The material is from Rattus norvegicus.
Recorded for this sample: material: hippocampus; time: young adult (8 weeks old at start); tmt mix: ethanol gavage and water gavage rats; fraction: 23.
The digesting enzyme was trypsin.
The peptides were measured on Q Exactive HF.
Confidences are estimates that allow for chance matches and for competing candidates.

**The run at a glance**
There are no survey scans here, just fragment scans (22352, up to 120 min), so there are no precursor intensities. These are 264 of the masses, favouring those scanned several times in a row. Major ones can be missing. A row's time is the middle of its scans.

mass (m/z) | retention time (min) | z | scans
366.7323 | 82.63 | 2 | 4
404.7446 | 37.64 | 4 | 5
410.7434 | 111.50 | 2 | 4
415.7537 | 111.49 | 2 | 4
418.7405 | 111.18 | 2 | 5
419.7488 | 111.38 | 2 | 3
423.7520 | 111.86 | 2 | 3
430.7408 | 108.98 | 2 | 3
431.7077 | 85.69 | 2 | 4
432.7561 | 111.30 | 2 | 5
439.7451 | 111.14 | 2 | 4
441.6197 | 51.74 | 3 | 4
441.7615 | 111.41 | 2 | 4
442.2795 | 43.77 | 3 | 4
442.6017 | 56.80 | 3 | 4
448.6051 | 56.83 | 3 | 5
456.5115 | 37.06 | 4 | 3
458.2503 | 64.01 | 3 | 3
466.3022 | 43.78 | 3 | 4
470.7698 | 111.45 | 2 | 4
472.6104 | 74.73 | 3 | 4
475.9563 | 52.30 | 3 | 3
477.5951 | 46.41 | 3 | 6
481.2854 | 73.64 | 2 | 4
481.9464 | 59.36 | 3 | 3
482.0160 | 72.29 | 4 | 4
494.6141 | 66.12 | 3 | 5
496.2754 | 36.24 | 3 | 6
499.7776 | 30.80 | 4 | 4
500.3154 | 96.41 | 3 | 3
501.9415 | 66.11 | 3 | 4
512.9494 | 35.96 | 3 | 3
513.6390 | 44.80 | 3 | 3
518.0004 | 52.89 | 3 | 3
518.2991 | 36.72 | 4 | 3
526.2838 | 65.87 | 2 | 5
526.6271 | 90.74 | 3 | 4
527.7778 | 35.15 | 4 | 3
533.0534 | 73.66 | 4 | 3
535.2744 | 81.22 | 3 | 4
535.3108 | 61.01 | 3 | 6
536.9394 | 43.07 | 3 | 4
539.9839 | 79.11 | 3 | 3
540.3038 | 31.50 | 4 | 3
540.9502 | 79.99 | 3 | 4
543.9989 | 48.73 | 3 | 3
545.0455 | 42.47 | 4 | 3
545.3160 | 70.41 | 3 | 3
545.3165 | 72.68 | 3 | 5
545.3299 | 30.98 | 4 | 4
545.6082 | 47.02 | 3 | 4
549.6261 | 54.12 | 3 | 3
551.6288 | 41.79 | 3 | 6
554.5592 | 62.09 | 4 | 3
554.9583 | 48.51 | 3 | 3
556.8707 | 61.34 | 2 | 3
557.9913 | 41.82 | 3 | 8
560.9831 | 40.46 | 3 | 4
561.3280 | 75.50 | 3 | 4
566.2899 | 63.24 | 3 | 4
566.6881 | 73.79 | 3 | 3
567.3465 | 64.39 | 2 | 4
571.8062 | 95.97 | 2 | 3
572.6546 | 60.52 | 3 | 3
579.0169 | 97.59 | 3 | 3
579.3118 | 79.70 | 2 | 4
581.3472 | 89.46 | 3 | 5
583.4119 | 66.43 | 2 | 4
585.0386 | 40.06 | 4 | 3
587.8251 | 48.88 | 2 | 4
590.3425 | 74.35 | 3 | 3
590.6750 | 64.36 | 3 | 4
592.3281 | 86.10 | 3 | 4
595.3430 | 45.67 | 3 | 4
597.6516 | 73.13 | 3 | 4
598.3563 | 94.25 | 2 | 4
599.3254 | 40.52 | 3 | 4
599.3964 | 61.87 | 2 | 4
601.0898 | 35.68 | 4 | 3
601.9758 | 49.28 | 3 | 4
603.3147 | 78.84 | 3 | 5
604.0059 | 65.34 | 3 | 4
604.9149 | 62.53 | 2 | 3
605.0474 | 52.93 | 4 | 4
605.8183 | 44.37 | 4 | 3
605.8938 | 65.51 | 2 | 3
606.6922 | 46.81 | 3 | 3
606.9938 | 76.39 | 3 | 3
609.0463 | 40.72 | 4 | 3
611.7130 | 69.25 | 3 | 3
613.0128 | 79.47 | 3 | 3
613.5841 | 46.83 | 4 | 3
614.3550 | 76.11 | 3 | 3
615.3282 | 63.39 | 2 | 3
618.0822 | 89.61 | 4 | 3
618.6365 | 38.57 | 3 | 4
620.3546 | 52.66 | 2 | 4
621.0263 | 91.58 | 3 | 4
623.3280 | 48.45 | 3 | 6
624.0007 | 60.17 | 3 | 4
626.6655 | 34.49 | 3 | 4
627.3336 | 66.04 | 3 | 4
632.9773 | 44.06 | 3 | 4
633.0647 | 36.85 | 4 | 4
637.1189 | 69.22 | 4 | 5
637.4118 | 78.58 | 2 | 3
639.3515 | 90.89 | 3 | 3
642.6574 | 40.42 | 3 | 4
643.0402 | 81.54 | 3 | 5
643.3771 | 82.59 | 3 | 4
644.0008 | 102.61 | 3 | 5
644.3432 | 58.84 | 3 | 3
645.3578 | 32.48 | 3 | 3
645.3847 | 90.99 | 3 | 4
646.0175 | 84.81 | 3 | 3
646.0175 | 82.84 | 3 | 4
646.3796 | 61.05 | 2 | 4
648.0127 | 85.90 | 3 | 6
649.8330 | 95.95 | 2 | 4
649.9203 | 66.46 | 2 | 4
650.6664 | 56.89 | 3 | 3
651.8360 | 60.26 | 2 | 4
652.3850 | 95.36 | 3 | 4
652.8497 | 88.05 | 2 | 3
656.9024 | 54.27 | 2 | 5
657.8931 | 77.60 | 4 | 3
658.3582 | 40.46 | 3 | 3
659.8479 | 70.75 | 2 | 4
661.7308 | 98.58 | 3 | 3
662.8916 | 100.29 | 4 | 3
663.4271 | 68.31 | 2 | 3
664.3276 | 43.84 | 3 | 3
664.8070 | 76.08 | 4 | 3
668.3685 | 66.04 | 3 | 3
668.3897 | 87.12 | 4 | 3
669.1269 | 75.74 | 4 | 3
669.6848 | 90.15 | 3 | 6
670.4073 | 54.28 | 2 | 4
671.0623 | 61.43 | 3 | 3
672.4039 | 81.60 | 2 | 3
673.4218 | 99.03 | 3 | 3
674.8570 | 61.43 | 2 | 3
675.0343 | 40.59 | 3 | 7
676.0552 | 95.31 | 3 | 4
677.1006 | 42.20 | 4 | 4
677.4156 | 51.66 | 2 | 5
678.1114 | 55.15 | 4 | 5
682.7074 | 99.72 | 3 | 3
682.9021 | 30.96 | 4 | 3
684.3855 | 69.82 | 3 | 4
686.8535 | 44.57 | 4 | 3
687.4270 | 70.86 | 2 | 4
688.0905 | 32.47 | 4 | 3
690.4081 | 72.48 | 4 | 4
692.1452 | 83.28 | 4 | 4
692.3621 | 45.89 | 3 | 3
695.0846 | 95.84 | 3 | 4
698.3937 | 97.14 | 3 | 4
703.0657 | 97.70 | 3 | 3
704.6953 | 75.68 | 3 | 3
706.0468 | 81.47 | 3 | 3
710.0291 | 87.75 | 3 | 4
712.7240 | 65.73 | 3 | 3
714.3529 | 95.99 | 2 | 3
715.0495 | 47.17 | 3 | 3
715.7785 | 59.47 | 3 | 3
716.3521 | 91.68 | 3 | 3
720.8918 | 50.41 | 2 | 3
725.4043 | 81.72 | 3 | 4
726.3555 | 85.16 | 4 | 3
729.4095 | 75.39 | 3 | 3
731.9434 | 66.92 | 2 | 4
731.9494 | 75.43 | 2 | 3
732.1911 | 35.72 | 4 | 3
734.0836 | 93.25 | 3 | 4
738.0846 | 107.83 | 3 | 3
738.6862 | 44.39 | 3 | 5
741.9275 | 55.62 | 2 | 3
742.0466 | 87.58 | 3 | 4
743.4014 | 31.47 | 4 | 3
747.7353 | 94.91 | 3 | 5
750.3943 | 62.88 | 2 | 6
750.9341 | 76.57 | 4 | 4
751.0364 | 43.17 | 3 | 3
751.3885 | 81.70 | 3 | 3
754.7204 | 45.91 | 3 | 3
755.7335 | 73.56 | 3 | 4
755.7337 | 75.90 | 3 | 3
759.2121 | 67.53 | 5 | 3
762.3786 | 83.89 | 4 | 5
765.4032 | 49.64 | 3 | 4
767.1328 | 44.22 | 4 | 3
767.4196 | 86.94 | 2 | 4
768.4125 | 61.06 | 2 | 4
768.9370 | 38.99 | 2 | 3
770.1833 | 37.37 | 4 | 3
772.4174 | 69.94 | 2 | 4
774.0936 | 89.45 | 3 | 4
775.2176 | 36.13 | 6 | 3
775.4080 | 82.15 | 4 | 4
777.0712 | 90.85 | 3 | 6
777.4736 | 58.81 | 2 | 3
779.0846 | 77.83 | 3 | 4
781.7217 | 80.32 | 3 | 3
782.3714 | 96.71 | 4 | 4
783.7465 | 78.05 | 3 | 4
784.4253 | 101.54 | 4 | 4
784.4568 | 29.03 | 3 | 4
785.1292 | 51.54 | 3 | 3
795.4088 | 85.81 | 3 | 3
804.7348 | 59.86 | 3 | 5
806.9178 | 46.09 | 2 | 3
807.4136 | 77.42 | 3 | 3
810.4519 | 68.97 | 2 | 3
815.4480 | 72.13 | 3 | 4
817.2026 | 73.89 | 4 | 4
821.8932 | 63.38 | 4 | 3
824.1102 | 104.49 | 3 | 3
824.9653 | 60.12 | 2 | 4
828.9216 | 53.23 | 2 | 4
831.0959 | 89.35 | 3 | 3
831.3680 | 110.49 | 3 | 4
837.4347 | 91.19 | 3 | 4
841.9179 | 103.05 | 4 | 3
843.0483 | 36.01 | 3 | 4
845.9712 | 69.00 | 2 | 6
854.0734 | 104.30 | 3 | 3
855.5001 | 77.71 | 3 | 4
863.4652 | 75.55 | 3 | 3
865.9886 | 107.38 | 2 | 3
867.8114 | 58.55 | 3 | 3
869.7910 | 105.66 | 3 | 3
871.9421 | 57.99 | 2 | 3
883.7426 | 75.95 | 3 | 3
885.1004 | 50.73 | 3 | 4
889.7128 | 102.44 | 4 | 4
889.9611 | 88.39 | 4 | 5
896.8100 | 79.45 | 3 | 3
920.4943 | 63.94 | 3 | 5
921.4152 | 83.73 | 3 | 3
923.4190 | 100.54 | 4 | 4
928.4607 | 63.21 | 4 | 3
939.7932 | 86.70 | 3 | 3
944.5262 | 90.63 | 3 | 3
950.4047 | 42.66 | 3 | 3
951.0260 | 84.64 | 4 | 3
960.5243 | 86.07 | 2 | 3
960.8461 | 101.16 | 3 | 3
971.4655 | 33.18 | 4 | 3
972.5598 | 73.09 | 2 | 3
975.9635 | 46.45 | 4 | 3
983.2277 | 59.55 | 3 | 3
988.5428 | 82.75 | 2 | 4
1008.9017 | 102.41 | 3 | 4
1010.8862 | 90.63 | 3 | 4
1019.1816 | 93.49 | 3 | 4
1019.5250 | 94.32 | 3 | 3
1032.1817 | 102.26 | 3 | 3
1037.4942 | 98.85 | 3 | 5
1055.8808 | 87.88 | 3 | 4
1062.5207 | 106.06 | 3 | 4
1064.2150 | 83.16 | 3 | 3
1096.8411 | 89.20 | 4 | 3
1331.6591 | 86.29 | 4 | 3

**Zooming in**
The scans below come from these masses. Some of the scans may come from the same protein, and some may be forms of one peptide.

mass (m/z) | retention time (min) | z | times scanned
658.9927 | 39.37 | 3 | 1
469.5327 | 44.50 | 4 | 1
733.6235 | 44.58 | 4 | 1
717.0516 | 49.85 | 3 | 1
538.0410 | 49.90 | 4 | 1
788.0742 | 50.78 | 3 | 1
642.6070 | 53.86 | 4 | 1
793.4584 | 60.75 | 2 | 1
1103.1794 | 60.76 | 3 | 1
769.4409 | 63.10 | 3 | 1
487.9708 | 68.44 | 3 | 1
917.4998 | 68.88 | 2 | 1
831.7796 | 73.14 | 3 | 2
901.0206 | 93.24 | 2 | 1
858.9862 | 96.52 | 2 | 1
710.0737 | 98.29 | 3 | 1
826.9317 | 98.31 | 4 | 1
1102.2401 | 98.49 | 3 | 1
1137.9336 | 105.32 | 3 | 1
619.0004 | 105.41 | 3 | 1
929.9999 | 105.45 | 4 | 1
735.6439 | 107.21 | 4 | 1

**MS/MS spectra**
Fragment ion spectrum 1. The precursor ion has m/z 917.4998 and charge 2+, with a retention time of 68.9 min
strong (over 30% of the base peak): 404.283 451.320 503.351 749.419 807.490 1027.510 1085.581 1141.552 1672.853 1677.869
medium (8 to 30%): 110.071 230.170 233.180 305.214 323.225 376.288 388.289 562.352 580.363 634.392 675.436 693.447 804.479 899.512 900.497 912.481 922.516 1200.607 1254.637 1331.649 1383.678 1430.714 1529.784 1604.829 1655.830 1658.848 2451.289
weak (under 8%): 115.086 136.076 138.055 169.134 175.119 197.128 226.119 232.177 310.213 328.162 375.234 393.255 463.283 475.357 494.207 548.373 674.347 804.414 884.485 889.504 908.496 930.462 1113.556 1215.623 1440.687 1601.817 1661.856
Assigned peaks:
- y1, 451.320
- y2, 580.363
- y3, 693.447
- y4, 807.490
- y5, 922.516
- y6, 1085.581
- y7, 1200.607
- y8, 1331.649
- y9, 1430.714
- b1, 404.283
- b2, 503.351
- b3, 634.392
- b4, 749.419
- b5, 912.481
- b6, 1027.510
- b7, 1141.552
- b8, 1254.637
- b9, 1383.678
- y2-H2O, 562.352
- y3-H2O, 675.436
- a1, 376.288
- a2, 475.357
- a5, 884.485
- a7, 1113.556
- precursor-H2O 2+, 908.496
- imm. Y, 136.076
- intact tag, 305.214
Hits: {"(tmtpro)-VVMDYN(deam)NLEK(tmtpro)": "99%"}

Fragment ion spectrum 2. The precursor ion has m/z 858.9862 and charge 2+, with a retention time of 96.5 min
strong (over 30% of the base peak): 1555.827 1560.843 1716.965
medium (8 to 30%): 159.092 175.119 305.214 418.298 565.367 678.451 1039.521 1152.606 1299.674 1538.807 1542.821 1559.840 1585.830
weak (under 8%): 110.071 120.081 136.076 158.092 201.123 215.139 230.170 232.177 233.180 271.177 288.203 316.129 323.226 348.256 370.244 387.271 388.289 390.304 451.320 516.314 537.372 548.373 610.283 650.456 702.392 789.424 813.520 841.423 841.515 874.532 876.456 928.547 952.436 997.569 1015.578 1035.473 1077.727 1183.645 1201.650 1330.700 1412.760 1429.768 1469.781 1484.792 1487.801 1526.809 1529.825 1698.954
Assigned peaks:
- y1, 175.119
- y2, 288.203
- y3, 387.271
- y4, 516.314
- y5, 702.392
- y6, 789.424
- y7, 876.456
- y8, 1039.521
- y9, 1152.606
- y10, 1299.674
- b1, 418.298
- b2, 565.367
- b3, 678.451
- b4, 841.515
- b5, 928.547
- b6, 1015.578
- b7, 1201.650
- b8, 1330.700
- b9, 1429.768
- y1-NH3, 158.092
- y2-NH3, 271.177
- y3-NH3, 370.244
- b6-H2O, 997.569
- b7-H2O, 1183.645
- a1, 390.304
- a2, 537.372
- a3, 650.456
- a4, 813.520
- precursor, 1716.965
- imm. F, 120.081
- imm. Y, 136.076
- imm. W, 159.092
- intact tag, 305.214
Hits: {"(tmtpro)-LFIYSSWEVLR": "99%"}

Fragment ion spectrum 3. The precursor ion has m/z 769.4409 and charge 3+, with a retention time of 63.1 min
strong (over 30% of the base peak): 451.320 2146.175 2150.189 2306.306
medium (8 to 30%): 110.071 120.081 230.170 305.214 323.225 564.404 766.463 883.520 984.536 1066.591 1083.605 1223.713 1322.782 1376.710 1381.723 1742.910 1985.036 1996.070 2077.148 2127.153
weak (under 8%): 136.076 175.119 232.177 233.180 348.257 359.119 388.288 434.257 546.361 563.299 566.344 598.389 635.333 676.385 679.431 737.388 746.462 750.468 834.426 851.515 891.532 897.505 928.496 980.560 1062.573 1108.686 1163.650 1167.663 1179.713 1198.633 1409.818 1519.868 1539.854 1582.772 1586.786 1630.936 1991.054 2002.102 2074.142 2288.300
Assigned peaks:
- y1, 451.320
- y2, 564.404
- y3, 679.431
- y4, 766.463
- y5, 897.505
- y6, 984.536
- y7, 1083.605
- y8, 1198.633
- y9, 1630.936
- b1, 434.257
- b2, 563.299
- b3, 676.385
- b4, 1108.686
- b5, 1223.713
- b6, 1322.782
- b7, 1409.818
- b10, 1742.910
- b11 2+, 928.496
- precursor, 2306.306
- intact tag, 305.214
Hits: {"(tmtpro)-EEIK(tmtpro)DVSMSDLK(tmtpro)": "99%"}

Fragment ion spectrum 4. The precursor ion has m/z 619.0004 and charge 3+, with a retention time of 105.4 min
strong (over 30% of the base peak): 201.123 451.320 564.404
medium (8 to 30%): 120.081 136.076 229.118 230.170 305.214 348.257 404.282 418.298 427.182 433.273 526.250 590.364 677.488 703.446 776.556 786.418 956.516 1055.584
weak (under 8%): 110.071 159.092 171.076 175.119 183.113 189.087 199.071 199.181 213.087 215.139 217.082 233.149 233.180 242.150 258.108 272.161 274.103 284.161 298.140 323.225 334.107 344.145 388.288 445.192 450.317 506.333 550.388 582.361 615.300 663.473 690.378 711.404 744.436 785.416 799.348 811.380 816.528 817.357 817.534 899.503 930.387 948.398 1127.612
Assigned peaks:
- y1, 451.320
- y2, 564.404
- y3, 677.488
- y4, 776.556
- b2, 229.118
- b3, 344.145
- b4, 445.192
- b6, 615.300
- b8, 817.357
- b9, 948.398
- b4-H2O, 427.182
- b5-H2O, 526.250
- b8-H2O, 799.348
- b9-H2O, 930.387
- a2, 201.123
- internal DT-CO, 189.087
- internal DT-H2O, 199.071
- internal DT, 217.082
- internal TVA, 272.161
- internal ASD, 274.103
- internal SDM, 334.107
- intact tag, 305.214
Hits: {"DLDTVASDMMVLLK(tmtpro)": "99%"}

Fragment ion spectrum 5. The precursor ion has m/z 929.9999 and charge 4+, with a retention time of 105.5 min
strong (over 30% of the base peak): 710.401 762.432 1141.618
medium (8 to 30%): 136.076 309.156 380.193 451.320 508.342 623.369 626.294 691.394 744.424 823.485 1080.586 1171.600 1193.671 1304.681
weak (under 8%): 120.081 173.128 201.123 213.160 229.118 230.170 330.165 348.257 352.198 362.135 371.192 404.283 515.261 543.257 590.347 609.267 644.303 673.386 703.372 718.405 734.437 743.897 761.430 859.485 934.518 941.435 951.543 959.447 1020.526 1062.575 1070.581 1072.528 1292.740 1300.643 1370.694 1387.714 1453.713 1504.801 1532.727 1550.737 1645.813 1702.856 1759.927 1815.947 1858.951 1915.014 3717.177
Assigned peaks:
- y1, 451.320
- y2, 508.342
- y3, 623.369
- y4, 710.401
- y5, 823.485
- y6, 951.543
- y7, 1080.586
- y8, 1193.671
- y9, 1292.740
- b1, 404.283
- b3, 590.347
- b4, 691.394
- b5, 762.432
- b6, 859.485
- b8, 1070.581
- b9, 1141.618
- b10, 1304.681
- b12, 1504.801
- y6-NH3, 934.518
- y7-H2O, 1062.575
- b4-H2O, 673.386
- b5-H2O, 744.424
- b11-H2O, 1387.714
- b14-H2O, 1702.856
- b15-H2O, 1815.947
- b16-H2O, 1915.014
- a5, 734.437
- internal TV-CO, 173.128
- internal TV, 201.123
- internal LV, 213.160
- internal DL, 229.118
- internal PPN, 309.156
- internal TDL, 330.165
- internal IEQ, 371.192
- internal APPN, 380.193
- internal PPNAY, 543.257
- internal PPNAYT, 644.303
- imm. Y, 136.076
Hits: {"(tmtpro)-VGETAPPNAYTVTDLVEYSIVIEQLSN(deam)GK(tmtpro)": "99%"}

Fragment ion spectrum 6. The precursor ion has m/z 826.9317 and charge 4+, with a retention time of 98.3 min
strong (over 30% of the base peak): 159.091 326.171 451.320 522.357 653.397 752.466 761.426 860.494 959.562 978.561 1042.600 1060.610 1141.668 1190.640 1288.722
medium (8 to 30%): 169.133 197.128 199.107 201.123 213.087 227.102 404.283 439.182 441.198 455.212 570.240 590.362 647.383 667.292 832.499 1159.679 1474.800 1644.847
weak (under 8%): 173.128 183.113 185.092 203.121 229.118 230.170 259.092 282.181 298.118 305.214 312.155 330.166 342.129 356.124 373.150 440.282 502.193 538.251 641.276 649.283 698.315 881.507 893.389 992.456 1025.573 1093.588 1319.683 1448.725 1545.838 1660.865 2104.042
Assigned peaks:
- y1, 451.320
- y2, 522.357
- y3, 653.397
- y4, 752.466
- y5, 881.507
- y6, 978.561
- y7, 1093.588
- y8, 1190.640
- y9, 1319.683
- y10, 1448.725
- y12, 1644.847
- b1, 404.283
- b2, 590.362
- b3, 647.383
- b4, 761.426
- b5, 860.494
- b6, 959.562
- b7, 1060.610
- b8, 1159.679
- b9, 1288.722
- b10, 1474.800
- b11, 1545.838
- b12, 1660.865
- b7-H2O, 1042.600
- b8-H2O, 1141.668
- a5, 832.499
- internal PV-CO, 169.133
- internal VT-CO, 173.128
- internal VT-H2O, 183.113
- internal DP-CO, 185.092
- internal PV, 197.128
- internal EP-CO, 199.107
- internal VT, 201.123
- internal DP, 213.087
- internal EP, 227.102
- internal VE, 229.118
- internal EE, 259.092
- internal DPV, 312.155
- internal PVE, 326.171
- internal TVE, 330.166
- internal EPD, 342.129
- internal WAD, 373.150
- internal EPDP, 439.182
- internal DPVE, 441.198
- internal PVEE, 455.212
- internal EWAD, 502.193
- internal PDPEV, 538.251
- internal PVEEPD, 667.292
- imm. W, 159.091
- intact tag, 305.214
Hits: {"(tmtpro)-VWGNVVTVEWADPVEEPDPEVMAK(tmtpro)": "99%"}

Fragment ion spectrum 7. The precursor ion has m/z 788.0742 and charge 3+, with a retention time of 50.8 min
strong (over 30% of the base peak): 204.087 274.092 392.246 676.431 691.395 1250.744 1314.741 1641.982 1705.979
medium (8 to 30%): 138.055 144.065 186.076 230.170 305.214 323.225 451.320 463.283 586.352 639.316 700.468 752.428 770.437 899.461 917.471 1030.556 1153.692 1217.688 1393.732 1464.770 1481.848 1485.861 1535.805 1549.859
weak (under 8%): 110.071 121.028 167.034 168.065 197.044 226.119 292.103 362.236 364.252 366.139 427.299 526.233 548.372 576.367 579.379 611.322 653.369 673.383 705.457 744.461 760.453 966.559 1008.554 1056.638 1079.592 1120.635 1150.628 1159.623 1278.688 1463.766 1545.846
Assigned peaks:
- y1, 451.320
- y2, 579.379
- y3, 676.431
- y7, 1120.635
- y8, 1217.688
- y9, 1314.741
- b1, 392.246
- b3, 586.352
- b5, 770.437
- b6, 917.471
- b7, 1030.556
- y7-CH4SO, 1056.638
- y8-CH4SO, 1153.692
- y9-CH4SO, 1250.744
- b5-H2O, 752.428
- b6-H2O, 899.461
- b7-CH4SO, 966.559
- a1, 364.252
- oxonium HexNAc fragment, 138.055
- oxonium HexNAc fragment, 144.065
- oxonium HexNAc-2H2O, 168.065
- oxonium HexNAc-H2O, 186.076
- oxonium HexNAc, 204.087
- oxonium NeuAc-H2O, 274.092
- oxonium NeuAc, 292.103
- oxonium HexHexNAc, 366.139
- Y0, 1705.979
- internal PQ, 226.119
- internal PPPSM(ox), 526.233
- internal PPPSM(ox)L, 639.316
- intact tag, 305.214
Hits: {"(tmtpro)-SPPPSM(ox)LPQK(tmtpro) + O-linked sugar of composition HexNAc1Hex1NeuAc1 (+656.228 Da) (site open)": "90%"}

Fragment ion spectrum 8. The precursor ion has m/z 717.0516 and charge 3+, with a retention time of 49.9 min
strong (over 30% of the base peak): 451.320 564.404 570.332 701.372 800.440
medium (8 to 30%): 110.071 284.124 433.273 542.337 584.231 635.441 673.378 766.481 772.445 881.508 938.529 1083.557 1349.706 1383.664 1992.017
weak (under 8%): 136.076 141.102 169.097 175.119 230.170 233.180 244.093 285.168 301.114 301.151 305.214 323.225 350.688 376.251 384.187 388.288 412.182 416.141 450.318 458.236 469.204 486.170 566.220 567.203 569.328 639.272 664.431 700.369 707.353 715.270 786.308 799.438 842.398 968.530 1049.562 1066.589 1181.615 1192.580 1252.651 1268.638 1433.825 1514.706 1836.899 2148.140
Assigned peaks:
- y1, 451.320
- y2, 564.404
- y3, 635.441
- y4, 766.481
- y5, 881.508
- y6, 938.529
- y7, 1066.589
- y8, 1181.615
- y9, 1252.651
- y10, 1349.706
- b1, 376.251
- b2, 433.273
- b3, 570.332
- b4, 701.372
- b5, 800.440
- b7, 968.530
- b8, 1083.557
- b10, 1268.638
- b11, 1383.664
- b12, 1514.706
- y7-NH3, 1049.562
- a3, 542.337
- a4, 673.378
- a5, 772.445
- internal PA-CO, 141.102
- internal PA, 169.097
- internal DQ, 244.093
- internal PAD, 284.124
- internal DQG, 301.114
- internal PADQ, 412.182
- internal DQGD, 416.141
- internal PADQG, 469.204
- internal PADQGD, 584.231
- imm. H, 110.071
- intact tag, 305.214
Hits: {"(tmtpro)-AGHMVPADQGDMALK(tmtpro)": "99%"}

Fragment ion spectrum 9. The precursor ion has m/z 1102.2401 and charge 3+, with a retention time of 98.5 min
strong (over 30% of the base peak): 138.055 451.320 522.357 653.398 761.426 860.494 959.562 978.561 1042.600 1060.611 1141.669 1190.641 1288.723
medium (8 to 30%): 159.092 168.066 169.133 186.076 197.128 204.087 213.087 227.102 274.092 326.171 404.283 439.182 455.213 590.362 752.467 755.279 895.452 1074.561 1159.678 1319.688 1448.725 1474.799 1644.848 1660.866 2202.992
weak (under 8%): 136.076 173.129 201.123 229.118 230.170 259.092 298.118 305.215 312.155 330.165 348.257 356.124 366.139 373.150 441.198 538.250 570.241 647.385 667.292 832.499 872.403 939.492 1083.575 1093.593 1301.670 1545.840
Same neutral mass as scan 6, in a different charge state and at about the same time. The peaks in common include scan 6's y3, y4, y6, y7, y8, y9, y10 and y12.
Assigned peaks:
- y1, 451.320
- y2, 522.357
- y3, 653.398
- y4, 752.467
- y6, 978.561
- y7, 1093.593
- y8, 1190.641
- y9, 1319.688
- y10, 1448.725
- y12, 1644.848
- b1, 404.283
- b2, 590.362
- b3, 647.385
- b4, 761.426
- b5, 860.494
- b6, 959.562
- b7, 1060.611
- b8, 1159.678
- b9, 1288.723
- b10, 1474.799
- b11, 1545.840
- b12, 1660.866
- y9-H2O, 1301.670
- b7-H2O, 1042.600
- b8-H2O, 1141.669
- a5, 832.499
- internal PV-CO, 169.133
- internal VT-CO, 173.129
- internal PV, 197.128
- internal VT, 201.123
- internal DP, 213.087
- internal EP, 227.102
- internal VE, 229.118
- internal EE, 259.092
- internal DPV, 312.155
- internal PVE, 326.171
- internal TVE, 330.165
- internal WAD, 373.150
- internal EPDP, 439.182
- internal DPVE, 441.198
- internal PVEE, 455.213
- internal PDPEV, 538.250
- internal PVEEPD, 667.292
- imm. W, 159.092
- intact tag, 305.215
Hits: {"(tmtpro)-VWGNVVTVEWADPVEEPDPEVMAK(tmtpro)": "99%"}

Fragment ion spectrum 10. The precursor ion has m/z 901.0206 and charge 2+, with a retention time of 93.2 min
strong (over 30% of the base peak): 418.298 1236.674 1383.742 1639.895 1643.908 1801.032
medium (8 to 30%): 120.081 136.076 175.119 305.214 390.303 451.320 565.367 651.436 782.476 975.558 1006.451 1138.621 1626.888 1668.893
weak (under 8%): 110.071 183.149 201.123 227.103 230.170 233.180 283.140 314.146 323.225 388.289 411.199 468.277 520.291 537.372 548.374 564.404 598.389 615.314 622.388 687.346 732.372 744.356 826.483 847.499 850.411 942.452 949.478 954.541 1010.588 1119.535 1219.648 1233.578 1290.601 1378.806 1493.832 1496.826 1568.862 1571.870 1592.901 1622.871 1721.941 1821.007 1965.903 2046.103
Assigned peaks:
- y1, 175.119
- y6, 826.483
- y7, 954.541
- y10, 1236.674
- y11, 1383.742
- b1, 418.298
- b2, 565.367
- b5, 847.499
- b6, 975.558
- b7, 1138.621
- y10-NH3, 1219.648
- a1, 390.303
- a2, 537.372
- precursor, 1801.032
- internal PGQ, 283.140
- internal GQQ, 314.146
- internal PGQQ, 411.199
- internal PGQQYL, 687.346
- imm. F, 120.081
- imm. Y, 136.076
- intact tag, 305.214
Hits: {"(tmtpro)-LFPGQQYLYVLR": "99%"}

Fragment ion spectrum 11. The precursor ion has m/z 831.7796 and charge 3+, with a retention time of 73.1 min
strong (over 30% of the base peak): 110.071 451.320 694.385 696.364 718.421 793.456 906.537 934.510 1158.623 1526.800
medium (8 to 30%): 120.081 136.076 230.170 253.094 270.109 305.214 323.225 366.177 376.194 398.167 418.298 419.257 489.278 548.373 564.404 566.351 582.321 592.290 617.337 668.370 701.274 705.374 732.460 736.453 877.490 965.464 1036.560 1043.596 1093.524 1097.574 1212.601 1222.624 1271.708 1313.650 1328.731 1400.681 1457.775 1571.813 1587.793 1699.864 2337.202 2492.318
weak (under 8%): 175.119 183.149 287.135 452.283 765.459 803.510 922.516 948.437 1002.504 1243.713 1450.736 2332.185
Assigned peaks:
- y1, 451.320
- y2, 566.351
- y4, 736.453
- y6, 922.516
- y7, 1036.560
- y9, 1222.624
- y11, 1450.736
- y12, 1587.793
- b1, 452.283
- b3, 694.385
- b4, 793.456
- b5, 906.537
- b6, 1043.596
- b7, 1158.623
- b8, 1271.708
- b9, 1328.731
- b10, 1457.775
- b11, 1571.813
- a4, 765.459
- a8, 1243.713
- internal LHD, 366.177
- imm. H, 110.071
- imm. F, 120.081
- intact tag, 305.214
Hits: {"(tmtpro)-FNQVLHDIGENEGGIDK(tmtpro)": "99%"}

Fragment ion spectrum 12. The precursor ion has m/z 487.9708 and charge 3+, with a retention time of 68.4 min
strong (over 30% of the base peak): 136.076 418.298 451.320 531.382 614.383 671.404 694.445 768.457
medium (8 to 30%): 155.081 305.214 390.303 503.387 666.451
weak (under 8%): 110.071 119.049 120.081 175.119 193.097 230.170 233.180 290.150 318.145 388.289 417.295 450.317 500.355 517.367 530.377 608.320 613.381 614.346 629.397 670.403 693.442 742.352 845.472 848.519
Assigned peaks:
- y1, 451.320
- y2, 614.383
- y3, 671.404
- y4, 768.457
- b1, 418.298
- b2, 531.382
- b3, 694.445
- b5, 848.519
- a1, 390.303
- a2, 503.387
- a3, 666.451
- internal PG, 155.081
- internal YPG, 318.145
- imm. Y, 136.076
- intact tag, 305.214
Hits: {"(tmtpro)-LLYPGYK(tmtpro)": "99%"}

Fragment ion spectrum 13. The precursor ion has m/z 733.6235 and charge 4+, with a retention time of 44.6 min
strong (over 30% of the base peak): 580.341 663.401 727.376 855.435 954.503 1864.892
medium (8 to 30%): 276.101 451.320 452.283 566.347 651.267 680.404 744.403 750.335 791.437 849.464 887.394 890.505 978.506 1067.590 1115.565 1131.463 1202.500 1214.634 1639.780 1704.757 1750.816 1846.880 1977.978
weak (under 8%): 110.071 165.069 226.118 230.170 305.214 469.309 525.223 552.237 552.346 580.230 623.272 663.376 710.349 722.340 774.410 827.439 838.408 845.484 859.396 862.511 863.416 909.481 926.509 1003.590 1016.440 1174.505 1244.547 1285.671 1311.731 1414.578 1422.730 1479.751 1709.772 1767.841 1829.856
Assigned peaks:
- y1, 451.320
- y2, 566.347
- y3, 663.401
- y5, 849.464
- y6, 978.506
- y7, 1115.565
- y8, 1214.634
- y9, 1285.671
- y10, 1422.730
- y11, 1479.751
- y12, 1639.780
- y13, 1767.841
- y14, 1864.892
- y15, 1977.978
- b1, 452.283
- b2, 580.341
- b3, 727.376
- b4, 855.435
- b5, 954.503
- b6, 1067.590
- y13-NH3, 1750.816
- y14-H2O, 1846.880
- b3-CH4SO, 663.376
- b3-NH3, 710.349
- b4-CH4SO, 791.437
- b4-NH3, 838.408
- b5-CH4SO, 890.505
- b6-CH4SO, 1003.590
- a2, 552.346
- a4, 827.439
- a5, 926.509
- internal PQ, 226.118
- internal QM(ox), 276.101
- internal PQC(cam)GH, 580.230
- internal PQC(cam)GHA, 651.267
- imm. H, 110.071
- intact tag, 305.214
Hits: {"(tmtpro)-FQM(ox)QVLPQC(cam)GHAVHEDAPDK(tmtpro)": "99%"}

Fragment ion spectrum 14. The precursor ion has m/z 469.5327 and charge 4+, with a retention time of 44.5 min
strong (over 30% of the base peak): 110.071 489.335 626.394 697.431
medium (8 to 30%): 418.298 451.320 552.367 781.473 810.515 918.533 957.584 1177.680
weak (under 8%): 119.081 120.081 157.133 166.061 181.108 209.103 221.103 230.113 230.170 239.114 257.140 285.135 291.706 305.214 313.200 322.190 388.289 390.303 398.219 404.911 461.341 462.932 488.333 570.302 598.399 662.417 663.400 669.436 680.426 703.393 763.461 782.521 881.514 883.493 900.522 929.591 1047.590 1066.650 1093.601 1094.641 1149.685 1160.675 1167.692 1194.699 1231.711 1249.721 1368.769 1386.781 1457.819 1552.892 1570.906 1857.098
Assigned peaks:
- y1, 451.320
- y2, 552.367
- y3, 680.426
- y4, 781.473
- y5, 918.533
- y8, 1249.721
- y9, 1386.781
- y9 3+, 462.932
- y10, 1457.819
- b1, 418.298
- b2, 489.335
- b3, 626.394
- b4, 697.431
- b5, 810.515
- b6, 957.584
- b7, 1094.641
- y3-H2O, 662.417
- y3-NH3, 663.400
- y4-H2O, 763.461
- y5-H2O, 900.522
- y6-H2O, 1047.590
- y7-H2O, 1160.675
- y8-H2O, 1231.711
- y9-H2O, 1368.769
- b8-H2O, 1177.680
- a1, 390.303
- a2, 461.341
- a3, 598.399
- a4, 669.436
- a5, 782.521
- a6, 929.591
- a7, 1066.650
- internal AH-CO, 181.108
- internal AH, 209.103
- internal HT-H2O, 221.103
- internal TQ, 230.113
- internal HT, 239.114
- internal FH-CO, 257.140
- internal FH, 285.135
- internal LFH, 398.219
- imm. H, 110.071
- imm. F, 120.081
- intact tag, 305.214
Hits: {"(tmtpro)-LAHALFHTQTK(tmtpro)": "99%"}

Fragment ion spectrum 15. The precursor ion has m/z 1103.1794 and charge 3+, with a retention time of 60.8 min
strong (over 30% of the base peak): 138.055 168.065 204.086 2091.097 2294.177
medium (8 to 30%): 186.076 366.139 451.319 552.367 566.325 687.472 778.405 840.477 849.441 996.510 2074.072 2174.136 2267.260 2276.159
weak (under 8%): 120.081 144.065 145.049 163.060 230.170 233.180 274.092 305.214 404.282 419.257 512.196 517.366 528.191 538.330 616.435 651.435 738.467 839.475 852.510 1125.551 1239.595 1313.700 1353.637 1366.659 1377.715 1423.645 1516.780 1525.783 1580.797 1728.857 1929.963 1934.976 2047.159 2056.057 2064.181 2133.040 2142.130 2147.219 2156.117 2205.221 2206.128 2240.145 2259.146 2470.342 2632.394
Assigned peaks:
- y1, 451.319
- y2, 552.367
- y3, 651.435
- y4, 738.467
- y5, 852.510
- y9, 1313.700
- y11, 1525.783
- b1, 419.257
- b2, 566.325
- b4, 778.405
- b5, 849.441
- b6, 996.510
- b7, 1125.551
- b8, 1239.595
- b9, 1353.637
- b10-NH3, 1423.645
- a2, 538.330
- oxonium HexNAc fragment, 138.055
- oxonium HexNAc fragment, 144.065
- oxonium HexNAc-2H2O, 168.065
- oxonium HexNAc-H2O, 186.076
- oxonium HexNAc, 204.086
- oxonium HexHexNAc, 366.139
- oxonium Hex2HexNAc, 528.191
- Y0, 2091.097
- Y1, 2294.177
- imm. F, 120.081
- intact tag, 305.214
Hits: {"(tmtpro)-NFPDAFENNSVTK(tmtpro) with an N-glycan of about 1216 Da, composition not settled": "90%"}

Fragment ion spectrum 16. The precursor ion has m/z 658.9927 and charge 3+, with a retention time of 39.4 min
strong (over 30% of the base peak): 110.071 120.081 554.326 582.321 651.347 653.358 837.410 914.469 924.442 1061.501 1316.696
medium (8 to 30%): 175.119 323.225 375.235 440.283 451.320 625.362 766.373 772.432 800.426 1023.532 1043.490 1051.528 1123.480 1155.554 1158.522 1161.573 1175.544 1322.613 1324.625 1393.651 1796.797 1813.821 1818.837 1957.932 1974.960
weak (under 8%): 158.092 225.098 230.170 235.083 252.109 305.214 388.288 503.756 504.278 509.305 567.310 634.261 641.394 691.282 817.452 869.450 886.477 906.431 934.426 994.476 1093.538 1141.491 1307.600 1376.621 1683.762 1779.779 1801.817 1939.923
Assigned peaks: no ion series assigned
Hits: unassigned

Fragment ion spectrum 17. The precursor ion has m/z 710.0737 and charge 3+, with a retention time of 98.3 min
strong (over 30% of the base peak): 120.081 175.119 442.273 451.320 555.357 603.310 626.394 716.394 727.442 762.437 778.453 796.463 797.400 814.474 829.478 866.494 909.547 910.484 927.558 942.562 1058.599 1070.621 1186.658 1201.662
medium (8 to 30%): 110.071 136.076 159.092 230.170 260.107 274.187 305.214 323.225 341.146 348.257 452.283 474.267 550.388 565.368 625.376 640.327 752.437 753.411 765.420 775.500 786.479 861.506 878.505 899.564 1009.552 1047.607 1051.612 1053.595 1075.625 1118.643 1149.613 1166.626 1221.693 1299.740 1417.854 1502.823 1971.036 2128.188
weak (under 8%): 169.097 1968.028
Assigned peaks:
- y1, 175.119
- y2, 274.187
- y4, 474.267
- y5, 603.310
- y6, 716.394
- y7, 829.478
- y8, 942.562
- y9, 1070.621
- y10, 1201.662
- y13, 1502.823
- b1, 442.273
- b2, 555.357
- b3, 626.394
- b4, 727.442
- b5, 814.474
- b6, 927.558
- b7, 1058.599
- b8, 1186.658
- b9, 1299.740
- y9-NH3, 1053.595
- b5-H2O, 796.463
- b6-H2O, 909.547
- a5, 786.479
- a6, 899.564
- internal MQ, 260.107
- imm. H, 110.071
- intact tag, 305.214
Hits: {"(tmtpro)-HLATSLMQLLLEAEVR": "99%"}

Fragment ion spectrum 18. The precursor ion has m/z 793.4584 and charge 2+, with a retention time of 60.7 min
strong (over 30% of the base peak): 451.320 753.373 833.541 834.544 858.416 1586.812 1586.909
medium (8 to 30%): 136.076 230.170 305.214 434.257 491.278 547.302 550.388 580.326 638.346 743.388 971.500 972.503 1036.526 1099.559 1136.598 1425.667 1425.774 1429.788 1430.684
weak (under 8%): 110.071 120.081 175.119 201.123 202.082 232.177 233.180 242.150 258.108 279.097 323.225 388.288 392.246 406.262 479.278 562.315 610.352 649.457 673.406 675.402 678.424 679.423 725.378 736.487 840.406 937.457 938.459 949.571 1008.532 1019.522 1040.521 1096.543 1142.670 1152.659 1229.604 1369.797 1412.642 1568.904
Assigned peaks:
- y1, 451.320
- y2, 550.388
- y3, 649.457
- y4, 736.487
- y5, 833.541
- y8, 1152.659
- b1, 434.257
- b2, 491.278
- b3, 638.346
- b4, 753.373
- b6, 937.457
- b7, 1036.526
- a1, 406.262
- a3, 610.352
- a4, 725.378
- a7, 1008.532
- imm. F, 120.081
- intact tag, 305.214
- b6 M+1, 938.459
Hits: {"(tmtpro)-EGFDPSVVK(tmtpro)": "99%"}

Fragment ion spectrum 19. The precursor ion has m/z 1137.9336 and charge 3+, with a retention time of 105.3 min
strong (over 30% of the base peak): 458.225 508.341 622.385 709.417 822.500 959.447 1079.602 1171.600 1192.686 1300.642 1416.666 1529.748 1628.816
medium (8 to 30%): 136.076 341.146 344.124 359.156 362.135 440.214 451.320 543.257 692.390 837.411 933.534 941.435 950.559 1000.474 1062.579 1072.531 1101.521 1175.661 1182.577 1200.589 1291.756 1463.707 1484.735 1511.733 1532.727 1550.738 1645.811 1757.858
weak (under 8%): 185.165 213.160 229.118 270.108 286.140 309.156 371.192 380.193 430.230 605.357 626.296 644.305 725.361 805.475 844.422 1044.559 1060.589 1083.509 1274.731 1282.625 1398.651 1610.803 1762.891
Assigned peaks:
- y1, 451.320
- y2, 508.341
- y3, 622.385
- y4, 709.417
- y5, 822.500
- y6, 950.559
- y7, 1079.602
- y8, 1192.686
- y9, 1291.756
- b3, 286.140
- b5, 458.225
- b9, 837.411
- b10, 1000.474
- b11, 1101.521
- b12, 1200.589
- b14, 1416.666
- b15, 1529.748
- b16, 1628.816
- b17, 1757.858
- y3-NH3, 605.357
- y4-NH3, 692.390
- y5-NH3, 805.475
- y6-NH3, 933.534
- y7-NH3, 1062.579
- y8-NH3, 1175.661
- y9-NH3, 1274.731
- b5-H2O, 440.214
- b11-H2O, 1083.509
- b12-H2O, 1182.577
- b14-H2O, 1398.651
- b15-H2O, 1511.733
- b16-H2O, 1610.803
- a5, 430.230
- internal LV-CO, 185.165
- internal LV, 213.160
- internal DL, 229.118
- internal PPN, 309.156
- internal GETA, 359.156
- internal IEQ, 371.192
- internal APPN, 380.193
- internal PPNAY, 543.257
- internal PPNAYT, 644.305
- imm. Y, 136.076
Hits: {"VGETAPPNAYTVTDLVEYSIVIEQLSNGK(tmtpro)": "99%"}

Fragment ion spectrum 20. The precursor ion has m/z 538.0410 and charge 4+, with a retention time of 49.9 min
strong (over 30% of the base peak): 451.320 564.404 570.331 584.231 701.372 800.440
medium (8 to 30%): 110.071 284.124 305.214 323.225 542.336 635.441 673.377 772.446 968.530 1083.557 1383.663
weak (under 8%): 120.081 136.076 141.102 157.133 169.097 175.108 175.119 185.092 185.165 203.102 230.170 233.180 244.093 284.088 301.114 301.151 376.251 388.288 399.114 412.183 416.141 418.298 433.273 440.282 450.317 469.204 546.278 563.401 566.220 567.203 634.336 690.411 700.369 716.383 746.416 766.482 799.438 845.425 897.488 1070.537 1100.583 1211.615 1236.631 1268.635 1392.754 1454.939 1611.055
Same neutral mass as scan 8, at another charge and at about the same time. Shared peaks include scan 8's b7, b8, b10, b11, y1, y2, y3 and y4.
Assigned peaks:
- y1, 451.320
- y2, 564.404
- y3, 635.441
- y4, 766.482
- b1, 376.251
- b2, 433.273
- b3, 570.331
- b4, 701.372
- b5, 800.440
- b6, 897.488
- b7, 968.530
- b8, 1083.557
- b9, 1211.615
- b10, 1268.635
- b11, 1383.663
- y11-NH3 2+, 716.383
- a3, 542.336
- a4, 673.377
- a5, 772.446
- internal PA-CO, 141.102
- internal PA, 169.097
- internal DQ, 244.093
- internal PAD, 284.124
- internal DQG, 301.114
- internal PADQ, 412.183
- internal DQGD, 416.141
- internal PADQG, 469.204
- internal PADQGD, 584.231
- imm. H, 110.071
- intact tag, 305.214
Hits: {"(tmtpro)-AGHMVPADQGDMALK(tmtpro)": "99%"}

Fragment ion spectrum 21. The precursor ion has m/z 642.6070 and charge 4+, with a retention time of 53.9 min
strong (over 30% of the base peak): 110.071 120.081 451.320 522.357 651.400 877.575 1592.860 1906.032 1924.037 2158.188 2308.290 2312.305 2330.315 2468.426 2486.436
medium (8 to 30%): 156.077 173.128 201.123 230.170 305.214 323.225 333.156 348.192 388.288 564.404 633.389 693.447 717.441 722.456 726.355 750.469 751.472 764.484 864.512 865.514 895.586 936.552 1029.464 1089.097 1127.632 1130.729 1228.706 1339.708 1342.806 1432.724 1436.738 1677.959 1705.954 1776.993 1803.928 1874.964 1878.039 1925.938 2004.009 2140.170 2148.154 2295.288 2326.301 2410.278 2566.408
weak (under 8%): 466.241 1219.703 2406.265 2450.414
Assigned peaks:
- y1, 451.320
- y2, 564.404
- y3, 693.447
- y4, 764.484
- y7, 1127.632
- y9, 1339.708
- y11, 1592.860
- b5, 1228.706
- b10, 1803.928
- b11, 1874.964
- b12, 2004.009
- b3-H3PO4, 877.575
- b5-H3PO4, 1130.729
- b7-H3PO4, 1342.806
- b10-H3PO4, 1705.954
- b11-H3PO4, 1776.993
- b12-H3PO4, 1906.032
- internal PRPD, 466.241
- imm. F, 120.081
- intact tag, 305.214
Hits: {"(tmtpro)-AK(tmtpro)S(ph)PRPDSFEAEIK(tmtpro)": "50%"}

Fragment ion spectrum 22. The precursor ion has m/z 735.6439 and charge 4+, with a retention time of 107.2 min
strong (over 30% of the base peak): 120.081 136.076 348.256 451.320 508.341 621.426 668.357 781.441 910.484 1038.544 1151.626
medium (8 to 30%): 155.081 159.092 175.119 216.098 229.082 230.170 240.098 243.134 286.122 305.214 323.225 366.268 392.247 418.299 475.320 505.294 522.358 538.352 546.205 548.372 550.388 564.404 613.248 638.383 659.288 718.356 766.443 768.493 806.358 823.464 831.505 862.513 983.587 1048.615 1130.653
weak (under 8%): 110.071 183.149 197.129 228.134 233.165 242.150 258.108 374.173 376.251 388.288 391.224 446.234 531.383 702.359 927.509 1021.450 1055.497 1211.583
Assigned peaks:
- y1, 451.320
- y2, 508.341
- y3, 621.426
- y4, 768.493
- y6, 983.587
- y7, 1130.653
- b1, 376.251
- b2, 505.294
- b3, 668.357
- b4, 781.441
- b5, 910.484
- b6, 1038.544
- b7, 1151.626
- a1, 348.256
- internal PG, 155.081
- internal SQ, 216.098
- internal EQ-H2O, 240.098
- internal QL, 242.150
- internal LE, 243.134
- internal EQ, 258.108
- internal PGM, 286.122
- internal MEL, 374.173
- internal PGMME, 546.205
- internal PGMMEL, 659.288
- imm. F, 120.081
- imm. Y, 136.076
- intact tag, 305.214
Hits: {"(tmtpro)-AEYLEQLPGMMELFSQFLGK(tmtpro)": "99%"}

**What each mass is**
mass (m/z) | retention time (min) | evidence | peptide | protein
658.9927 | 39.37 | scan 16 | unassigned | -
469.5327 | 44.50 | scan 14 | (tmtpro)-LAHALFHTQTK(tmtpro) | Rab3gap2
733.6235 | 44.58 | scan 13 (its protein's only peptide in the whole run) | (tmtpro)-FQM(ox)QVLPQC(cam)GHAVHEDAPDK(tmtpro) | Ppme1 (rests on one peptide)
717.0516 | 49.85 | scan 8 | (tmtpro)-AGHMVPADQGDMALK(tmtpro) | Scpep1
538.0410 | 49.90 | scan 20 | (tmtpro)-AGHMVPADQGDMALK(tmtpro) | Scpep1
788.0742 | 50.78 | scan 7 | (tmtpro)-SPPPSM(ox)LPQK(tmtpro) with O-linked sugar of composition HexNAc1Hex1NeuAc1 (+656.228 Da); the site is not settled | Ptprz1
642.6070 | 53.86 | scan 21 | (tmtpro)-AK(tmtpro)S(ph)PRPDSFEAEIK(tmtpro) (only a guess) | Rab3gap2, if the peptide is right
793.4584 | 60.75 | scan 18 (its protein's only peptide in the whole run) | (tmtpro)-EGFDPSVVK(tmtpro) | Slc27a4 (rests on one peptide)
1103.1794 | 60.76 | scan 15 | (tmtpro)-NFPDAFENNSVTK(tmtpro) with an N-glycan of about 1216 Da, composition not settled | Cpm
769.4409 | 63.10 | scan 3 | (tmtpro)-EEIK(tmtpro)DVSMSDLK(tmtpro) | Exoc6b
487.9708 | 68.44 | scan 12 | (tmtpro)-LLYPGYK(tmtpro) | Rab3gap2
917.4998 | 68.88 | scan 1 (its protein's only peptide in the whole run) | (tmtpro)-VVMDYN(deam)NLEK(tmtpro) | Pnp (rests on one peptide)
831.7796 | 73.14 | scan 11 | (tmtpro)-FNQVLHDIGENEGGIDK(tmtpro) | Gbe1
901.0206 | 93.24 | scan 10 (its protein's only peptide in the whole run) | (tmtpro)-LFPGQQYLYVLR | Cp (rests on one peptide)
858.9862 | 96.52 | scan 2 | (tmtpro)-LFIYSSWEVLR | Gbe1
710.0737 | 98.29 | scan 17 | (tmtpro)-HLATSLMQLLLEAEVR | Exoc6b
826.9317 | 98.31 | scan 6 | (tmtpro)-VWGNVVTVEWADPVEEPDPEVMAK(tmtpro) | Hnrnpr
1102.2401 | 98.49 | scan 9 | (tmtpro)-VWGNVVTVEWADPVEEPDPEVMAK(tmtpro) | Hnrnpr
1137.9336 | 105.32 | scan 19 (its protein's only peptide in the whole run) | VGETAPPNAYTVTDLVEYSIVIEQLSNGK(tmtpro) | Ddost (rests on one peptide)
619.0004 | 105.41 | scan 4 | DLDTVASDMMVLLK(tmtpro) | Scpep1
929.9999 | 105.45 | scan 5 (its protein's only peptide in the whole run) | (tmtpro)-VGETAPPNAYTVTDLVEYSIVIEQLSN(deam)GK(tmtpro) | Ddost (rests on one peptide)
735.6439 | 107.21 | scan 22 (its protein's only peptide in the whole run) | (tmtpro)-AEYLEQLPGMMELFSQFLGK(tmtpro) | Gstm4 (rests on one peptide)

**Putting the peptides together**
- Scans 2 and 11: 2 peptides of 1,4-alpha-glucan branching enzyme (Gbe1, A0A0G2JTB2). These scans cover residues 52-68 and 326-336 of its 727 residues.
- Scans 3 and 17: 2 peptides of Exocyst complex component (Exoc6b, A0ABK0M2U2). These scans cover residues 191-202 and 673-688 of its 814 residues.
- Scans 4, 8 and 20: 2 peptides of Retinoid-inducible serine carboxypeptidase (Scpep1, Q920A6). These scans cover residues 134-147 and 429-443 of its 452 residues.
- Scans 12 and 14: 2 peptides of Rab3 GTPase-activating protein non-catalytic subunit (Rab3gap2, Q5U1Z0). These scans cover residues 495-501 and 1307-1317 of its 1386 residues. Scan 21 may belong here too.